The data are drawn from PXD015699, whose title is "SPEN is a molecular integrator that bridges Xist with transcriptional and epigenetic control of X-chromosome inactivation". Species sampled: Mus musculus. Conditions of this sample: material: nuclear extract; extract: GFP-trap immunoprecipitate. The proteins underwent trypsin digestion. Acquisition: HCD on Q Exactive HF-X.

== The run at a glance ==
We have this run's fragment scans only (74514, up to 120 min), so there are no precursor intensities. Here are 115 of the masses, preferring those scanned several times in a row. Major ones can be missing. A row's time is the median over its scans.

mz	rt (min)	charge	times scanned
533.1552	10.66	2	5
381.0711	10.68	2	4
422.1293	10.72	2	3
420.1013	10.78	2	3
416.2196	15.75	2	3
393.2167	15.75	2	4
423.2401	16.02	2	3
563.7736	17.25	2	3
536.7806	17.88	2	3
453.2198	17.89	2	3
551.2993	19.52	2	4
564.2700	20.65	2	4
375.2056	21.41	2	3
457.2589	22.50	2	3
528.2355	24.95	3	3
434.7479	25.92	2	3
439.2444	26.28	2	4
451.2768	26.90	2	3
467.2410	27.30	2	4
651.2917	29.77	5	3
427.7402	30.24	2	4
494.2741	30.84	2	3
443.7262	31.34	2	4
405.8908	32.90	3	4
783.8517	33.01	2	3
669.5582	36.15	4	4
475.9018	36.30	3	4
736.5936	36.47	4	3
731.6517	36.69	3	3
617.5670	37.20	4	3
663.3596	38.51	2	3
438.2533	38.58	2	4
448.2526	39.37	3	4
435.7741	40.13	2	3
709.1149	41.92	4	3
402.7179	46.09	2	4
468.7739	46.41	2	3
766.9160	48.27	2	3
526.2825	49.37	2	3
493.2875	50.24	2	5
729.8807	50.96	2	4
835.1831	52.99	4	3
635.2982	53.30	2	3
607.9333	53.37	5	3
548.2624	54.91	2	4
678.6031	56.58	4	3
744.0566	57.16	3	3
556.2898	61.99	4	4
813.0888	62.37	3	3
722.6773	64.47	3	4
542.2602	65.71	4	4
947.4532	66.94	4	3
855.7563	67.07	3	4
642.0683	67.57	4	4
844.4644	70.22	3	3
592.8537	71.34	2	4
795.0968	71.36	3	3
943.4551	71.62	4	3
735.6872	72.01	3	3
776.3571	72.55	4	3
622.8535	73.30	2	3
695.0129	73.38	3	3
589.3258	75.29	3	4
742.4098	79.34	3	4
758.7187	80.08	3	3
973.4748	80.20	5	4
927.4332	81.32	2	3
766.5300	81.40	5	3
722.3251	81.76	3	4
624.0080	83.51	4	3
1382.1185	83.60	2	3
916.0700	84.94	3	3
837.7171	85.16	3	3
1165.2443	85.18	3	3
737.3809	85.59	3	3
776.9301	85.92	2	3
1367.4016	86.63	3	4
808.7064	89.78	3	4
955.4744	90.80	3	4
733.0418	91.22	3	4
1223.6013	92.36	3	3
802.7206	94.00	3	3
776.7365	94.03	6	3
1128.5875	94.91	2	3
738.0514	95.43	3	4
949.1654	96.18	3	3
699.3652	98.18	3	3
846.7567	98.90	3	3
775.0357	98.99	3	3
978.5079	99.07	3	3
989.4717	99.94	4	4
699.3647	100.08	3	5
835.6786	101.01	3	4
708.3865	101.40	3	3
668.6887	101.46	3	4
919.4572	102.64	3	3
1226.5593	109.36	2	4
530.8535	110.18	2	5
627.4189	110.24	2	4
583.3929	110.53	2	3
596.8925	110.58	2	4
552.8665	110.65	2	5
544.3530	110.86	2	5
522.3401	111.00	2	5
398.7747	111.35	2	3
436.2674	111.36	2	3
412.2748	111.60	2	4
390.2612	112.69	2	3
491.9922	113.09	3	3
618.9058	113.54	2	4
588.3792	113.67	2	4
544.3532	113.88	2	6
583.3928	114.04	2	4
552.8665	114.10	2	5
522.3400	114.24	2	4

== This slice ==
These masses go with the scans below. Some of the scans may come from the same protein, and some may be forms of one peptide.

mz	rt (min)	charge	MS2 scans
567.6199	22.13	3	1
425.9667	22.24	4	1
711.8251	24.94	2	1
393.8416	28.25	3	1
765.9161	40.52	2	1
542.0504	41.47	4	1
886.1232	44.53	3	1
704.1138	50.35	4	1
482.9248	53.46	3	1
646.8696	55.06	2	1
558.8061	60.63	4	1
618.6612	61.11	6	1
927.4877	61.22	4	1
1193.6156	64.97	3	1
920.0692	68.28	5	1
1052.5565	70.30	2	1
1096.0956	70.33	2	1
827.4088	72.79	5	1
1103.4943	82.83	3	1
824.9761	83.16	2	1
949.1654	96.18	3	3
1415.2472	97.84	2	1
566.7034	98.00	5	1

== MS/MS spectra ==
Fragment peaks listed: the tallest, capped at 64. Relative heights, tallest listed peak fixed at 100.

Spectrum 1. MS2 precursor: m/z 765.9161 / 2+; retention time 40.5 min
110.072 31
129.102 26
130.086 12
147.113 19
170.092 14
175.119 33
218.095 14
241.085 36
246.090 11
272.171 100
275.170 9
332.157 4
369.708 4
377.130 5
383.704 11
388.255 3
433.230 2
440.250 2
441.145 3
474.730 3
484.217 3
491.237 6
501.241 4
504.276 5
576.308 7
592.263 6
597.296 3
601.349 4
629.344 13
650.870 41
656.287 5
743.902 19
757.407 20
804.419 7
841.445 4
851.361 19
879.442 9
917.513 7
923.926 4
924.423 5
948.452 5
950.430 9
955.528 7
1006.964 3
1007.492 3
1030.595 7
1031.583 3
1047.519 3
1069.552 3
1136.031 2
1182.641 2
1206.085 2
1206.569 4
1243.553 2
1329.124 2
Ranking:
  TENRLIVENLSSR, 99%
Fragment matches:
175.119: y1
332.157: y3-NH3
484.217: b4-NH3
501.241: b4
576.308: y5
597.296: b5-NH3
650.870: y11^2+
757.407: prec-NH3^2+
804.419: y7
917.513: y8
955.528: b8
1030.595: y9
1069.552: b9
1182.641: b10

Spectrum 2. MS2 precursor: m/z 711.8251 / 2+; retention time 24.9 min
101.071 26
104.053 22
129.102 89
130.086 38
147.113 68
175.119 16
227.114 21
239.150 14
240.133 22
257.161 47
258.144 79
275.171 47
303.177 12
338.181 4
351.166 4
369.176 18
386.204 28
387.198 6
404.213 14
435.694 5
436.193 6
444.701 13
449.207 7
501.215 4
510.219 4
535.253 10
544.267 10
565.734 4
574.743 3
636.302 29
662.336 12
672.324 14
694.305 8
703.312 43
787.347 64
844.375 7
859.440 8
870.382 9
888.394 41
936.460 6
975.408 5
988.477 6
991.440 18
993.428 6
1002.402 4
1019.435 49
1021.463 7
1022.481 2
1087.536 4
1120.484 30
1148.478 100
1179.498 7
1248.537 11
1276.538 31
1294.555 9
Ranking:
  SRWNQDTMEQK, 99%
Fragment matches:
101.071: Q immonium
104.053: M immonium
129.102: y1-H2O
130.086: y1-NH3
147.113: y1
227.114: b2-NH3
257.161: y2-H2O
258.144: y2-NH3
275.171: y2
386.204: y3-H2O
404.213: y3
435.694: b7-H2O^2+
436.193: b7-NH3^2+
444.701: b7^2+
501.215: b8-H2O^2+
510.219: b8^2+
535.253: y4
544.267: b4
565.734: b9-H2O^2+
574.743: b9^2+
636.302: y5
672.324: b5
703.312: prec-NH3^2+
787.347: b6
870.382: b7-H2O
888.394: b7
975.408: y8-H2O
991.440: a8
993.428: y8
1002.402: b8-NH3
1019.435: b8
1120.484: a9
1148.478: b9
1179.498: y9
1248.537: a10
1276.538: b10

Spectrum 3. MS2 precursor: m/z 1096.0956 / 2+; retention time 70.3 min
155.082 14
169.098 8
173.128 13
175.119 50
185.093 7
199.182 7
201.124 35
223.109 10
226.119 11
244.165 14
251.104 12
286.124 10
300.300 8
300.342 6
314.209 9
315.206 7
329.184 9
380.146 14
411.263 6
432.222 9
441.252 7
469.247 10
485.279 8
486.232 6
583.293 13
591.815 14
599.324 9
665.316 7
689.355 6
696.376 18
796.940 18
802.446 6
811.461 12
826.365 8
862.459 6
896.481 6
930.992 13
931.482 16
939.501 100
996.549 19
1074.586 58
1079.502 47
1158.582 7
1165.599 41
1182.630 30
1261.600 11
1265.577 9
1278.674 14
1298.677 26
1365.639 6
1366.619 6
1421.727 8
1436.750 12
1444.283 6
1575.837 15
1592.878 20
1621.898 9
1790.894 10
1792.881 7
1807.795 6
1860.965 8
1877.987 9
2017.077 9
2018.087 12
Ranking:
  TVIPGMPTVIPPGLTREQER, 99%
Fragment matches:
155.082: PG internal
173.128: a2
175.119: y1
201.124: b2
286.124: PGM internal
314.209: b3
411.263: b4
432.222: y3
583.293: y10-NH3^2+
591.815: y10^2+
599.324: b6
696.376: b7
796.940: y14^2+
862.459: y15^2+
896.481: b9
930.992: y17-NH3^2+
931.482: y7
939.501: y17^2+
1165.599: y10-NH3
1182.630: y10
1278.674: y11-NH3
1575.837: y14-NH3
1592.878: y14
1860.965: y17-NH3
1877.987: y17
2017.077: b19
2018.087: b19 13C

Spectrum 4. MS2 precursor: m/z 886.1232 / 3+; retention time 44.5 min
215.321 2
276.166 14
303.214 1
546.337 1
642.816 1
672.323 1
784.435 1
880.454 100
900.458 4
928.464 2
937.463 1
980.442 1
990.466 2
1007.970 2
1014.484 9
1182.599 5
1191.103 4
Ranking:
  LNGTLREDDNRILRPWQSSETR, 60%
Fragment matches:
276.166: y2
642.816: b11^2+
784.435: b7
880.454: prec-NH3^3+
928.464: y15-NH3^2+
990.466: y8
1014.484: b9
1182.599: b20-NH3^2+
1191.103: b20^2+

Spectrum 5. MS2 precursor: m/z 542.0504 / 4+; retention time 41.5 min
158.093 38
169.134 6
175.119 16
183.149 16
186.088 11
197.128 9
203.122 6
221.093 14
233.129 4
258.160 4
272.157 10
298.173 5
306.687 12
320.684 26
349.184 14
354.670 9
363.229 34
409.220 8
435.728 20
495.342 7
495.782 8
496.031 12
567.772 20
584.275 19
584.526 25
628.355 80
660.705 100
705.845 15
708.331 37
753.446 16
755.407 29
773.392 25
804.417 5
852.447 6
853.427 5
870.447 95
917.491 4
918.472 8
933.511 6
Ranking:
  NAPPVRTENRLIVENLSSR, 90%
Fragment matches:
158.093: a2
175.119: y1
186.088: b2
349.184: y3
495.782: y17^4+
496.031: y17^4+ 13C
628.355: y16^3+
660.705: y17^3+
804.417: y7
933.511: y16-NH3^2+

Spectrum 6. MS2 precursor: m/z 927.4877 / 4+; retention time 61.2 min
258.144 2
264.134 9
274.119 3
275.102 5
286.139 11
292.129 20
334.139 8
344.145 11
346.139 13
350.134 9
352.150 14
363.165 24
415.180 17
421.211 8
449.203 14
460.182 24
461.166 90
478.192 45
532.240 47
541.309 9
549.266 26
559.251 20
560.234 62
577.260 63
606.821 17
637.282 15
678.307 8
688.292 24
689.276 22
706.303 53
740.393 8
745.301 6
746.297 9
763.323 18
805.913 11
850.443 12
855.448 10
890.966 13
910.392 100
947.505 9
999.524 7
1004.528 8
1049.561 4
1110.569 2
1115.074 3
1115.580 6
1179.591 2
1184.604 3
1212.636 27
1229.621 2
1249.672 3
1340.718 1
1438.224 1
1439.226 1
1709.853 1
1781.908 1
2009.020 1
Ranking:
  KLEEERHTLITEMVALNPDFKPPADYKPPATR, 90%
Fragment matches:
541.309: y5
606.821: y11^2+
740.393: b12^2+
805.913: b13^2+
850.443: y15^2+
855.448: b14^2+
890.966: b15^2+
999.524: y18^2+
1004.528: b17^2+
1110.569: b19^2+
1115.580: y10
1212.636: y11
1229.621: y22^2+
1340.718: y12
1438.224: b25^2+

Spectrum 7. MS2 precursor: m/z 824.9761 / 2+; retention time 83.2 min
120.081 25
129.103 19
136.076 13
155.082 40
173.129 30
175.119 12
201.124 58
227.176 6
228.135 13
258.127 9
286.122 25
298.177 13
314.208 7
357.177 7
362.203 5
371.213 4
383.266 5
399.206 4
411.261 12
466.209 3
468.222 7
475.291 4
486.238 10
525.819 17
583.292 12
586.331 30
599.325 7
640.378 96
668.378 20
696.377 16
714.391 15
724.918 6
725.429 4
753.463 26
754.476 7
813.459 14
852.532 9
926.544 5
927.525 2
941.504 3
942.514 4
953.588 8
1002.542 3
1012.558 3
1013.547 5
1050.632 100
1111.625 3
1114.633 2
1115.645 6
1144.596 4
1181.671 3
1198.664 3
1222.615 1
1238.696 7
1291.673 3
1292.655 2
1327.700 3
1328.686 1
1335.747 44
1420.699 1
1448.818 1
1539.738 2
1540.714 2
Against scan 3, the neutral mass is about 542.24 Da lighter. Recurring here: scan 3's b2, b3, b4, b6, b7 and y1. Moved by the same mass, divided by the ion's charge: scan 3's y10 to 640.378 (y6 here), y14 to 1050.632 (y10 here), y14^2+ to 525.819 (y10^2+ here), y17 to 1335.747 (y13 here), y17^2+ to 668.378 (y13^2+ here).
Ranking:
  TVIPGMPTVIPPGLTR, 99%
Fragment matches:
155.082: PG internal
173.129: a2
175.119: y1
201.124: b2
286.122: PGM internal
298.177: PTV internal
314.208: b3
383.266: a4
399.206: IPGM internal
411.261: b4
525.819: y10^2+
583.292: PGMPTV internal
599.325: b6
640.378: y6
668.378: y13^2+
696.377: b7
724.918: y14^2+
753.463: y7
852.532: y8
953.588: y9
1050.632: y10
1181.671: y11
1238.696: y12
1335.747: y13

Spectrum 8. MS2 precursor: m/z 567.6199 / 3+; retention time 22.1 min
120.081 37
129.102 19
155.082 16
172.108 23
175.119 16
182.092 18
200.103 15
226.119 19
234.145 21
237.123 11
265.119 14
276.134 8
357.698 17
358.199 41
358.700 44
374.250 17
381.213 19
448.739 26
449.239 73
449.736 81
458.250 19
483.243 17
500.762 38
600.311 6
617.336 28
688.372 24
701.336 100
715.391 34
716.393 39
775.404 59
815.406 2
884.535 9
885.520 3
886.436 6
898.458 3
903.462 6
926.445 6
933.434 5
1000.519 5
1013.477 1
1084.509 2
Ranking:
  FQRPGDPQSAQDKAR, 99%
Fragment matches:
120.081: F immonium
175.119: y1
276.134: b2
374.250: y3
500.762: y9^2+
600.311: y5-NH3
617.336: y5
688.372: y6
701.336: b6
775.404: y7
886.436: y8-NH3
903.462: y8
926.445: b8
1000.519: y9
1013.477: b9
1084.509: b10

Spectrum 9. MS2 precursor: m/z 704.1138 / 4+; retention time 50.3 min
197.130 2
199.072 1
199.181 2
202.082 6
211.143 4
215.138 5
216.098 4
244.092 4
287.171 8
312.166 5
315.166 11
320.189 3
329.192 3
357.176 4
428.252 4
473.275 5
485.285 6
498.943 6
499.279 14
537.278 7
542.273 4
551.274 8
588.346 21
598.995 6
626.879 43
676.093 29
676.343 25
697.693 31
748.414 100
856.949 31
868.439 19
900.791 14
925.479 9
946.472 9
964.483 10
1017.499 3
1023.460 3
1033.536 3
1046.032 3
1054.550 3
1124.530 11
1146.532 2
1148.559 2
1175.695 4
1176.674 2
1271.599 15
Ranking:
  IPPRGSDGPSHESEDFPRPLVTLPGR, 90%
Fragment matches:
211.143: b2
312.166: y3-NH3
329.192: y3
542.273: b11-H2O^2+
551.274: b11^2+
626.879: y11^2+
697.693: y19^3+
856.949: y15^2+
868.439: y24^3+
900.791: y25^3+
925.479: y16^2+
946.472: b10-H2O
964.483: b10
1046.032: y19^2+

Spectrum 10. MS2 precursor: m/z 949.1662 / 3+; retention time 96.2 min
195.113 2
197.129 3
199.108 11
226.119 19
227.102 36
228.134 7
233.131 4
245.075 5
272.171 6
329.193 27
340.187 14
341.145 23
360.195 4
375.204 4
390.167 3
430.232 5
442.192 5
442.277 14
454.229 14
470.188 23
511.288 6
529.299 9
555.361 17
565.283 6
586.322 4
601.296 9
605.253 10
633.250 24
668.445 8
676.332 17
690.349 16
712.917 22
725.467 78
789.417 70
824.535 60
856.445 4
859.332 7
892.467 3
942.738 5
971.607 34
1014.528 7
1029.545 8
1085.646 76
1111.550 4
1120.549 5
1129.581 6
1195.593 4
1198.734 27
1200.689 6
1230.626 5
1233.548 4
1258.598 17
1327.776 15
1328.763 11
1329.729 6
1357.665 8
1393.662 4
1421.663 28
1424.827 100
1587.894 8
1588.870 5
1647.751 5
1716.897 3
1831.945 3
Ranking:
  VSDKVM[+15.9949]IPQDEYPEINFVGLLIGPR, 99%
Fragment matches:
199.108: PE-CO internal
226.119: PQ internal
227.102: PE internal
228.134: IN internal
245.075: DE internal
272.171: y2
329.193: y3
340.187: PEI internal
341.145: PQD internal
360.195: VM[+15.9949]I internal
375.204: KVM[+15.9949] internal
390.167: EYP internal
430.232: b4
442.277: y4
454.229: IPQD internal
470.188: PQDE internal
511.288: b5-H2O
529.299: b5
555.361: y5
565.283: b10^2+
601.296: PEINF internal
633.250: PQDEY internal
668.445: y6
676.332: b6
712.917: y13^2+
725.467: y7
789.417: b7
824.535: y8
971.607: y9
1014.528: b9
1085.646: y10
1111.550: b10-H2O
1198.734: y11
1258.598: b11
1327.776: y12
1357.665: b12-CH4SO
1393.662: a12
1421.663: b12
1424.827: y13
1587.894: y14
1647.751: b14
1831.945: y16

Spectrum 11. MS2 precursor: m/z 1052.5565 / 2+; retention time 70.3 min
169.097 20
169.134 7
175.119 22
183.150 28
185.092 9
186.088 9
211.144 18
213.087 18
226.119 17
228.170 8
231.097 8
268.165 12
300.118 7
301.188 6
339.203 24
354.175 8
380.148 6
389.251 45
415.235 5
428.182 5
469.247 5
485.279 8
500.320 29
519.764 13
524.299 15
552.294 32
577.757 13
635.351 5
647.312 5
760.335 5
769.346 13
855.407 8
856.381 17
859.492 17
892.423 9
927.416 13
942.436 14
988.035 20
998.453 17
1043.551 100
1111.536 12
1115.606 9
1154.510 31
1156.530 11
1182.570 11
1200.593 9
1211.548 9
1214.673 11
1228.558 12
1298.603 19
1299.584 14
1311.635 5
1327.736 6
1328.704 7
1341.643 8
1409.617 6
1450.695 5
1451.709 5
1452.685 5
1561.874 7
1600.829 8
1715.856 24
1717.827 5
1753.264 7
Ranking:
  EQERAYIVQLQIEDLTR, 99%
Fragment matches:
175.119: y1
389.251: y3
760.335: b6-NH3
859.492: y14^2+
988.035: y16^2+
1043.551: prec-H2O^2+
1115.606: y9
1214.673: y10
1561.874: y13
1600.829: b13
1715.856: b14

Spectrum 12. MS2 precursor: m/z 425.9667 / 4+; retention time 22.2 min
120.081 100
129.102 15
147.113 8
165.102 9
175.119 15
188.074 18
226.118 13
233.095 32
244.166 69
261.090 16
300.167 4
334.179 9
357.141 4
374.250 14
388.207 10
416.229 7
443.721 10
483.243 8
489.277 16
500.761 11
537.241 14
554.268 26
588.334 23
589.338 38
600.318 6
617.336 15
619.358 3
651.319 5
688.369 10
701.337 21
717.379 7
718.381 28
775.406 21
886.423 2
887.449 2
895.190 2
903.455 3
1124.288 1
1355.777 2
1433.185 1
The same neutral mass as scan 8, at another charge and at about the same time. Shared peaks include that scan's b6, y1, y3, y5, y6, y7, y8 and y9^2+.
Ranking:
  FQRPGDPQSAQDKAR, 99%
Fragment matches:
120.081: F immonium
175.119: y1
226.118: PQ internal
300.167: y5-H2O^2+
334.179: y9^3+
374.250: y3
388.207: y7^2+
443.721: y8-NH3^2+
489.277: y4
500.761: y9^2+
617.336: y5
688.369: y6
701.337: b6
775.406: y7
903.455: y8

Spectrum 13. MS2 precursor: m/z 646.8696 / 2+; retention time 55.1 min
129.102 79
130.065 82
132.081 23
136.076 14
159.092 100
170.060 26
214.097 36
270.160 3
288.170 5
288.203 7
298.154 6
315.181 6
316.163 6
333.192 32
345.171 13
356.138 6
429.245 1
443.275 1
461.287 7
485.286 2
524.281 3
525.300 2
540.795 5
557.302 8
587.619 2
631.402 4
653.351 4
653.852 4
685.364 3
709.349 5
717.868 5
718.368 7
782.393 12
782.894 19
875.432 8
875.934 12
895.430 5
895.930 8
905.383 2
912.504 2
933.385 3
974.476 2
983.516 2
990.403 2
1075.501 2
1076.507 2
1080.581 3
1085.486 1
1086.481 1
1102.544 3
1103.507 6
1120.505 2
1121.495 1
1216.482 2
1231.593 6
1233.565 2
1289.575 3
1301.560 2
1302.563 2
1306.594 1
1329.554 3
Ranking: unknown

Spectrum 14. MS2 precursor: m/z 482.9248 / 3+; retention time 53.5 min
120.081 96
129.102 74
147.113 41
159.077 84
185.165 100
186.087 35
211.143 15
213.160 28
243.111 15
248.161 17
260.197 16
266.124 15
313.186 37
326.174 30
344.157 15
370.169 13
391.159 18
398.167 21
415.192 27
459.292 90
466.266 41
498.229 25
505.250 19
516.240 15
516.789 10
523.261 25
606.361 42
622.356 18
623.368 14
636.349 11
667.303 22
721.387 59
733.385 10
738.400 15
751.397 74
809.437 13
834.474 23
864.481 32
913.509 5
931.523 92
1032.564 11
Ranking:
  TGANATPLDFPSKK, 99%
Fragment matches:
120.081: F immonium
129.102: y1-H2O
147.113: y1
159.077: b2
186.087: AN internal
211.143: PL internal
243.111: GAN internal
313.186: PSK internal
344.157: b4
398.167: b5-NH3
415.192: b5
459.292: y4
466.266: y8^2+
498.229: b6-H2O
516.240: b6
516.789: y9^2+
606.361: y5
721.387: y6
834.474: y7
913.509: y8-H2O
931.523: y8
1032.564: y9

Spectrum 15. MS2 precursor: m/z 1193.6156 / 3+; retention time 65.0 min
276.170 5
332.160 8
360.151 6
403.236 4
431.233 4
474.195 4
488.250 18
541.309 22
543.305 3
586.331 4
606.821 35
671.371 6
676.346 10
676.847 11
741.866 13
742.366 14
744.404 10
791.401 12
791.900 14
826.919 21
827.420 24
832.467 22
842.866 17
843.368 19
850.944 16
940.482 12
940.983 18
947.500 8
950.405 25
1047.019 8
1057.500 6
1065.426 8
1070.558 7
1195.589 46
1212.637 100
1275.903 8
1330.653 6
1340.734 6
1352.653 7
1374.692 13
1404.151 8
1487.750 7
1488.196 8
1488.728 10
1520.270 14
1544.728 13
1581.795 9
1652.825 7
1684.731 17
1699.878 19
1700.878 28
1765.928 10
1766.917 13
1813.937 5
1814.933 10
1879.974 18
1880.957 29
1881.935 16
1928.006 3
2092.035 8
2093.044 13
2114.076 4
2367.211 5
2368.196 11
Against scan 6, this peptide measures about 128.10 Da lighter. The peaks in common include scan 6's y5, y11, y11^2+ and y12. Shifted by that mass, divided by the ion's charge: scan 6's b12^2+ to 676.346 (b11^2+ here), b13^2+ to 741.866 (b12^2+ here), b14^2+ to 791.401 (b13^2+ here), b15^2+ to 826.919 (b14^2+ here), b17^2+ to 940.482 (b16^2+ here).
Ranking:
  LEEERHTLITEMVALNPDFKPPADYKPPATR, 90%
Fragment matches:
276.170: y2
474.195: NPDF internal
488.250: PDFK internal
541.309: y5
606.821: y11^2+
676.346: b11^2+
676.847: b11^2+ 13C
741.866: b12^2+
742.366: b12^2+ 13C
744.404: y13^2+
791.401: b13^2+
791.900: b13^2+ 13C
826.919: b14^2+
827.420: b14^2+ 13C
832.467: y7
940.482: b16^2+
940.983: b16^2+ 13C
947.500: y8
1212.637: y11
1340.734: y12
1581.795: b13
1652.825: b14
1699.878: y15
1700.878: y15 13C
1765.928: b15
1766.917: b15 13C
1813.937: y16
1814.933: y16 13C
1879.974: b16
2092.035: b18
2093.044: b18 13C
2367.211: b20
2368.196: b20 13C

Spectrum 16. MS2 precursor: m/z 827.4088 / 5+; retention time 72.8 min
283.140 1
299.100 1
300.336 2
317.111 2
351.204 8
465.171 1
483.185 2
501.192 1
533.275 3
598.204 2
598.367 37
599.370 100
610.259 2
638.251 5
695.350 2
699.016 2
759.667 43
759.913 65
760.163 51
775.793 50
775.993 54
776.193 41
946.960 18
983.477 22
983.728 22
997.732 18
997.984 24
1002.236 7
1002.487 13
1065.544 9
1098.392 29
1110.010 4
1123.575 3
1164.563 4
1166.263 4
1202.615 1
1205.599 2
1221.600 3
Ranking:
  GSDGPSHESEDFPRPLVTLPGRQPQQRPWWTGWFGK, 60%
Fragment matches:
299.100: b4-H2O
317.111: b4
351.204: y3
483.185: b6-H2O
501.192: b6
610.259: a7
638.251: b7
695.350: y6
1002.487: b19-H2O^2+
1098.392: b11
1164.563: y9
1221.600: b23-H2O^2+

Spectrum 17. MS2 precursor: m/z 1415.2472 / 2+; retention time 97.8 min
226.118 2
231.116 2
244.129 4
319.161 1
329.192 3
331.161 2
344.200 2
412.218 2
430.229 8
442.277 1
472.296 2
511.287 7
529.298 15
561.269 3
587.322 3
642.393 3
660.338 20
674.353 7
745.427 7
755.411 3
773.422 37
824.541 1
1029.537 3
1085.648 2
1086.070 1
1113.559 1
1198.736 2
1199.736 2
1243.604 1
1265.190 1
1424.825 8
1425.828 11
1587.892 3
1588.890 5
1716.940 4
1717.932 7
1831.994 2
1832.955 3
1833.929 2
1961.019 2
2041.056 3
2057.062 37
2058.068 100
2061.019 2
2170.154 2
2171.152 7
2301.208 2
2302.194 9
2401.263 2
Relative to scan 10, this peptide measures about 16.00 Da lighter. The peaks in common include scan 10's b5, y3, y4, y8, y10, y11, y13 and y14. Moved by the same mass: scan 10's b6 to 660.338, b7 to 773.422.
Ranking:
  VSDKVMIPQDEYPEINFVGLLIGPR, 99%
Fragment matches:
226.118: PQ internal
231.116: VM internal
244.129: DK internal
329.192: y3
331.161: SDK internal
344.200: VMI internal
412.218: b4-H2O
430.229: b4
442.277: y4
472.296: KVMI internal
511.287: b5-H2O
529.298: b5
660.338: b6
745.427: a7
755.411: b7-H2O
773.422: b7
824.541: y8
1085.648: y10
1113.559: b10
1198.736: y11
1199.736: y11 13C
1424.825: y13
1425.828: y13 13C
1587.892: y14
1588.890: y14 13C
1716.940: y15
1717.932: y15 13C
2057.062: y18
2170.154: y19
2301.208: y20

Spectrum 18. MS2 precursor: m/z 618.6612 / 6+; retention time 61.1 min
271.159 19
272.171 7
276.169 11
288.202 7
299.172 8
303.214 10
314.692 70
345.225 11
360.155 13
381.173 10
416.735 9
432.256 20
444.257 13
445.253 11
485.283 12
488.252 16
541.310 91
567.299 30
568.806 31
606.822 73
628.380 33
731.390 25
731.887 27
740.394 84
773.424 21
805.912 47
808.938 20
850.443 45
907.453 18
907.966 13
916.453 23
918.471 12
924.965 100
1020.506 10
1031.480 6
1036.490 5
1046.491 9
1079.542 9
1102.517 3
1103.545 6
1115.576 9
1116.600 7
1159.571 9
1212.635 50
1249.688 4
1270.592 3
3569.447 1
Same neutral mass as scan 6, at another charge and at about the same time. The peaks in common include that scan's b12^2+, b13^2+, y5, y10, y11, y11^2+ and y15^2+.
Ranking:
  KLEEERHTLITEMVALNPDFKPPADYKPPATR, 90%
Fragment matches:
271.159: y5^2+
276.169: y2
299.172: ALN internal
360.155: PDF internal
416.735: y7^2+
444.257: y4
488.252: PDFK internal
541.310: y5
567.299: y15^3+
568.806: b9^2+
606.822: y11^2+
731.390: b12-H2O^2+
731.887: b12-NH3^2+
740.394: b12^2+
805.912: b13^2+
850.443: y15^2+
1115.576: y10
1212.635: y11
1249.688: b10

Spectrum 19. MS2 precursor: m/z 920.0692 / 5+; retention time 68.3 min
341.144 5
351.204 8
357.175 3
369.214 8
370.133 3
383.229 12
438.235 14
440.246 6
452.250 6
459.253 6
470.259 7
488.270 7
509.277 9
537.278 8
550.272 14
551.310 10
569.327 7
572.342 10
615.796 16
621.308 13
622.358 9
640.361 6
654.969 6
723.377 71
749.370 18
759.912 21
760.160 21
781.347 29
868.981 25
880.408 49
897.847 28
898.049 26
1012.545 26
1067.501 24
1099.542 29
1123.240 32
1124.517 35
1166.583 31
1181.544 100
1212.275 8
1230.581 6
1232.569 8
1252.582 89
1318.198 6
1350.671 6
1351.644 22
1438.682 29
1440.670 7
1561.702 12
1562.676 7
Ranking:
  IPPRGSDGPSHESEDFPRPLVTLPGRQPQQRPWWTGWFGK, 60%
Fragment matches:
351.204: y3
369.214: TLPG internal
537.278: y4
615.796: b12^2+
723.377: b7
781.347: b15^2+
1012.545: y25^3+
1067.501: y8
1230.581: b12
1318.198: y22^2+
1561.702: b15
Likely interfering peptide: SISISVAGGGGGFGAAGGFGGR, charge 2, m/z 919.96; its peaks: b5 488.270, y6 550.272, y7 621.308, y9 749.370, y14 1124.517, y15 1181.544, y16 1252.582, y17 1351.644, y18 1438.682

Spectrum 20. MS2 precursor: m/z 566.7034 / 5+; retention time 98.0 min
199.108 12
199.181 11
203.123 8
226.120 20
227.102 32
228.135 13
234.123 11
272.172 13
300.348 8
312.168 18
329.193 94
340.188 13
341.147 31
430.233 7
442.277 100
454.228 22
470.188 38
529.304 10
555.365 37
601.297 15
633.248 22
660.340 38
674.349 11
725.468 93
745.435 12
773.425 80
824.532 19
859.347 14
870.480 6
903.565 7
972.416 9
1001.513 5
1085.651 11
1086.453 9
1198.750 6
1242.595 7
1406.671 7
Same neutral mass as scan 17, in a different charge state and at about the same time. Shared peaks include scan 17's b5, b6, b7, y3, y4, y8, y10 and y11.
Ranking:
  VSDKVMIPQDEYPEINFVGLLIGPR, 99%
Fragment matches:
199.108: PE-CO internal
226.120: PQ internal
227.102: PE internal
228.135: IN internal
272.172: y2
312.168: y3-NH3
329.193: y3
340.188: PEI internal
341.147: PQD internal
430.233: b4
442.277: y4
454.228: IPQD internal
470.188: PQDE internal
529.304: b5
555.365: y5
601.297: PEINF internal
660.340: b6
725.468: y7
773.425: b7
824.532: y8
870.480: b8
1085.651: y10
1198.750: y11
1242.595: b11

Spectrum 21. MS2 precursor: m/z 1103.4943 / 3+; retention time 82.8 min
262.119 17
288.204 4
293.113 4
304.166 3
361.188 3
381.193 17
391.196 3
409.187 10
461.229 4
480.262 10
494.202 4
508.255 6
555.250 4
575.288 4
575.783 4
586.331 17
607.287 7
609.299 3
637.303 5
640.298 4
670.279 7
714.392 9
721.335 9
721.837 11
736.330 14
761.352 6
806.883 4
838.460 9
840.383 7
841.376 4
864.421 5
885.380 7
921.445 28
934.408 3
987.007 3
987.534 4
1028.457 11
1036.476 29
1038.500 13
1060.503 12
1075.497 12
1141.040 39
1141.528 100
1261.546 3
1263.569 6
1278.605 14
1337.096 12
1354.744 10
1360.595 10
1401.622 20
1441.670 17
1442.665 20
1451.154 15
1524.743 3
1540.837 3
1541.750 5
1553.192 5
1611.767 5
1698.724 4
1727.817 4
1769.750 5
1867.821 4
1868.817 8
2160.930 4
Ranking:
  GFGFVEFEDPRDADDAVYELDGKELCSER, 99%
Fragment matches:
262.119: b3
293.113: YE internal
304.166: y2
381.193: a4
391.196: y3
409.187: b4
461.229: y8^2+
480.262: a5
494.202: y4
508.255: b5
555.250: PRDAD internal
575.288: y10^2+
607.287: y5
637.303: b6
670.279: PRDADD internal
721.335: y12^2+
721.837: y12^2+ 13C
736.330: y6
864.421: y7
921.445: y8
934.408: b17^2+
1028.457: b9
1036.476: y9
1141.040: y20^2+
1263.569: b11-H2O
1278.605: y11
1441.670: y12
1442.665: y12 13C
1451.154: b26-NH3^2+
1611.767: y14
1867.821: b17
1868.817: b17 13C

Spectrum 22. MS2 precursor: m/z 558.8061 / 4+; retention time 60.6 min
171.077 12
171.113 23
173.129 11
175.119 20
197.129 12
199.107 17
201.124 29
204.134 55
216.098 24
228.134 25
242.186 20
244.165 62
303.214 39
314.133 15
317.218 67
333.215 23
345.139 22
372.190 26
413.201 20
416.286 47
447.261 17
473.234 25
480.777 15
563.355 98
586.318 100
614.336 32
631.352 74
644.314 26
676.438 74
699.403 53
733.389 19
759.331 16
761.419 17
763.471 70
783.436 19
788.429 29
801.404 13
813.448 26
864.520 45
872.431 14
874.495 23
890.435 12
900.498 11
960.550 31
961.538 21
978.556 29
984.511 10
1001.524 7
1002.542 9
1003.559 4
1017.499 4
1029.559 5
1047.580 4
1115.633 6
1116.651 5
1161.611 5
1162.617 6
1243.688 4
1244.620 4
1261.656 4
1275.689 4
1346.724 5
Ranking:
  EQERAYIVQLQIEDLTRK, 90%
Fragment matches:
303.214: y2
759.331: b6-H2O
761.419: y6
872.431: b7-H2O
874.495: y7
890.435: b7
1002.542: y8
1115.633: y9
1243.688: y10
Likely interfering peptide: LKESGAINTSLFVLGK, charge 3, m/z 559.66; its peaks: y2 204.134, b2 242.186, y3 317.218, y4 416.286, y5 563.355, b6 586.318, y6 676.438, b7 699.403, y7 763.471, b8 813.448, y8 864.520, y9 978.556, b10 1001.524

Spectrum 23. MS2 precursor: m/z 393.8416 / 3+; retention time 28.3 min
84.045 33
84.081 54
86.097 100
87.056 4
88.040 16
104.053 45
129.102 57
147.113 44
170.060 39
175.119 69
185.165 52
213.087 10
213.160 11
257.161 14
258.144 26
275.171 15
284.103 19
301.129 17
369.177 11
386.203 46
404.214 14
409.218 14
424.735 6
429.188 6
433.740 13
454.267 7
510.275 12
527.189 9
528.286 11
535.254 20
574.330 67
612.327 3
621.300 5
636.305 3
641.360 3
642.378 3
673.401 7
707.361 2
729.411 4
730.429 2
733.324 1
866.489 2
Against scan 2, the neutral mass is about 243.13 Da lighter. Shared peaks include scan 2's y1, y2, y3, y4 and y5. Moved by the same mass: that scan's b4 to 301.129 (b2 here), b5 to 429.188 (b3 here).
Ranking:
  WNQDTMEQK, 99%
Fragment matches:
84.045: E-H2O immonium
84.081: K-NH3 immonium
87.056: N immonium
88.040: D immonium
104.053: M immonium
129.102: y1-H2O
147.113: y1
257.161: y2-H2O
258.144: y2-NH3
275.171: y2
284.103: b2-NH3
301.129: b2
386.203: y3-H2O
404.214: y3
429.188: b3
527.189: b4-NH3
535.254: y4
636.305: y5
733.324: y6-H2O

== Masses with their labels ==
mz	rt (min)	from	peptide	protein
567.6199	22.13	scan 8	FQRPGDPQSAQDKAR	Sf1
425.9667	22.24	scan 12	FQRPGDPQSAQDKAR	Sf1
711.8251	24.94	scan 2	SRWNQDTMEQK	Sf1
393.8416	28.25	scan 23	WNQDTMEQK	Sf1
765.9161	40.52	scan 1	TENRLIVENLSSR	Srsf5
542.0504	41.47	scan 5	NAPPVRTENRLIVENLSSR	Srsf5
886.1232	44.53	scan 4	LNGTLREDDNRILRPWQSSETR (uncertain)	Sf1, if the peptide is right
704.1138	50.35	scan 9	IPPRGSDGPSHESEDFPRPLVTLPGR	Sf1
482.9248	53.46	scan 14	TGANATPLDFPSKK	Sf1
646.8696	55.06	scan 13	no label	-
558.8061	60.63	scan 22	EQERAYIVQLQIEDLTRK	Sf1
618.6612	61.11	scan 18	KLEEERHTLITEMVALNPDFKPPADYKPPATR	Sf1
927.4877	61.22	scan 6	KLEEERHTLITEMVALNPDFKPPADYKPPATR	Sf1
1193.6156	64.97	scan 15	LEEERHTLITEMVALNPDFKPPADYKPPATR	Sf1
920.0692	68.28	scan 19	IPPRGSDGPSHESEDFPRPLVTLPGRQPQQRPWWTGWFGK (uncertain)	Sf1, if the peptide is right
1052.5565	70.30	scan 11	EQERAYIVQLQIEDLTR	Sf1
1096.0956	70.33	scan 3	TVIPGMPTVIPPGLTREQER	Sf1
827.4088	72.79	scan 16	GSDGPSHESEDFPRPLVTLPGRQPQQRPWWTGWFGK (uncertain)	Sf1, if the peptide is right
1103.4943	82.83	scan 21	GFGFVEFEDPRDADDAVYELDGKELCSER	Srsf5
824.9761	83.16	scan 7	TVIPGMPTVIPPGLTR	Sf1
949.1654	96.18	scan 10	VSDKVM[+15.9949]IPQDEYPEINFVGLLIGPR	Sf1
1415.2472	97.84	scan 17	VSDKVMIPQDEYPEINFVGLLIGPR	Sf1
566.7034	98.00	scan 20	VSDKVMIPQDEYPEINFVGLLIGPR	Sf1

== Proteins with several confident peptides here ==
- Scans 1, 5 and 21: 3 peptides of Serine/arginine-rich splicing factor 5 (Srsf5, O35326). These scans cover residues 38-66 and 100-118 of its 269 residues.
- Scans 2, 3, 6, 7, 8, 9, 10, 11, 12, 14, 15, 17, 18, 20, 22 and 23: 12 peptides of Splicing factor 1 (Sf1, Q64213). These scans cover residues 3-16, 20-64, 104-160, 294-308 and 612-637 of its 653 residues. Scans 4, 16 and 19 may belong here too.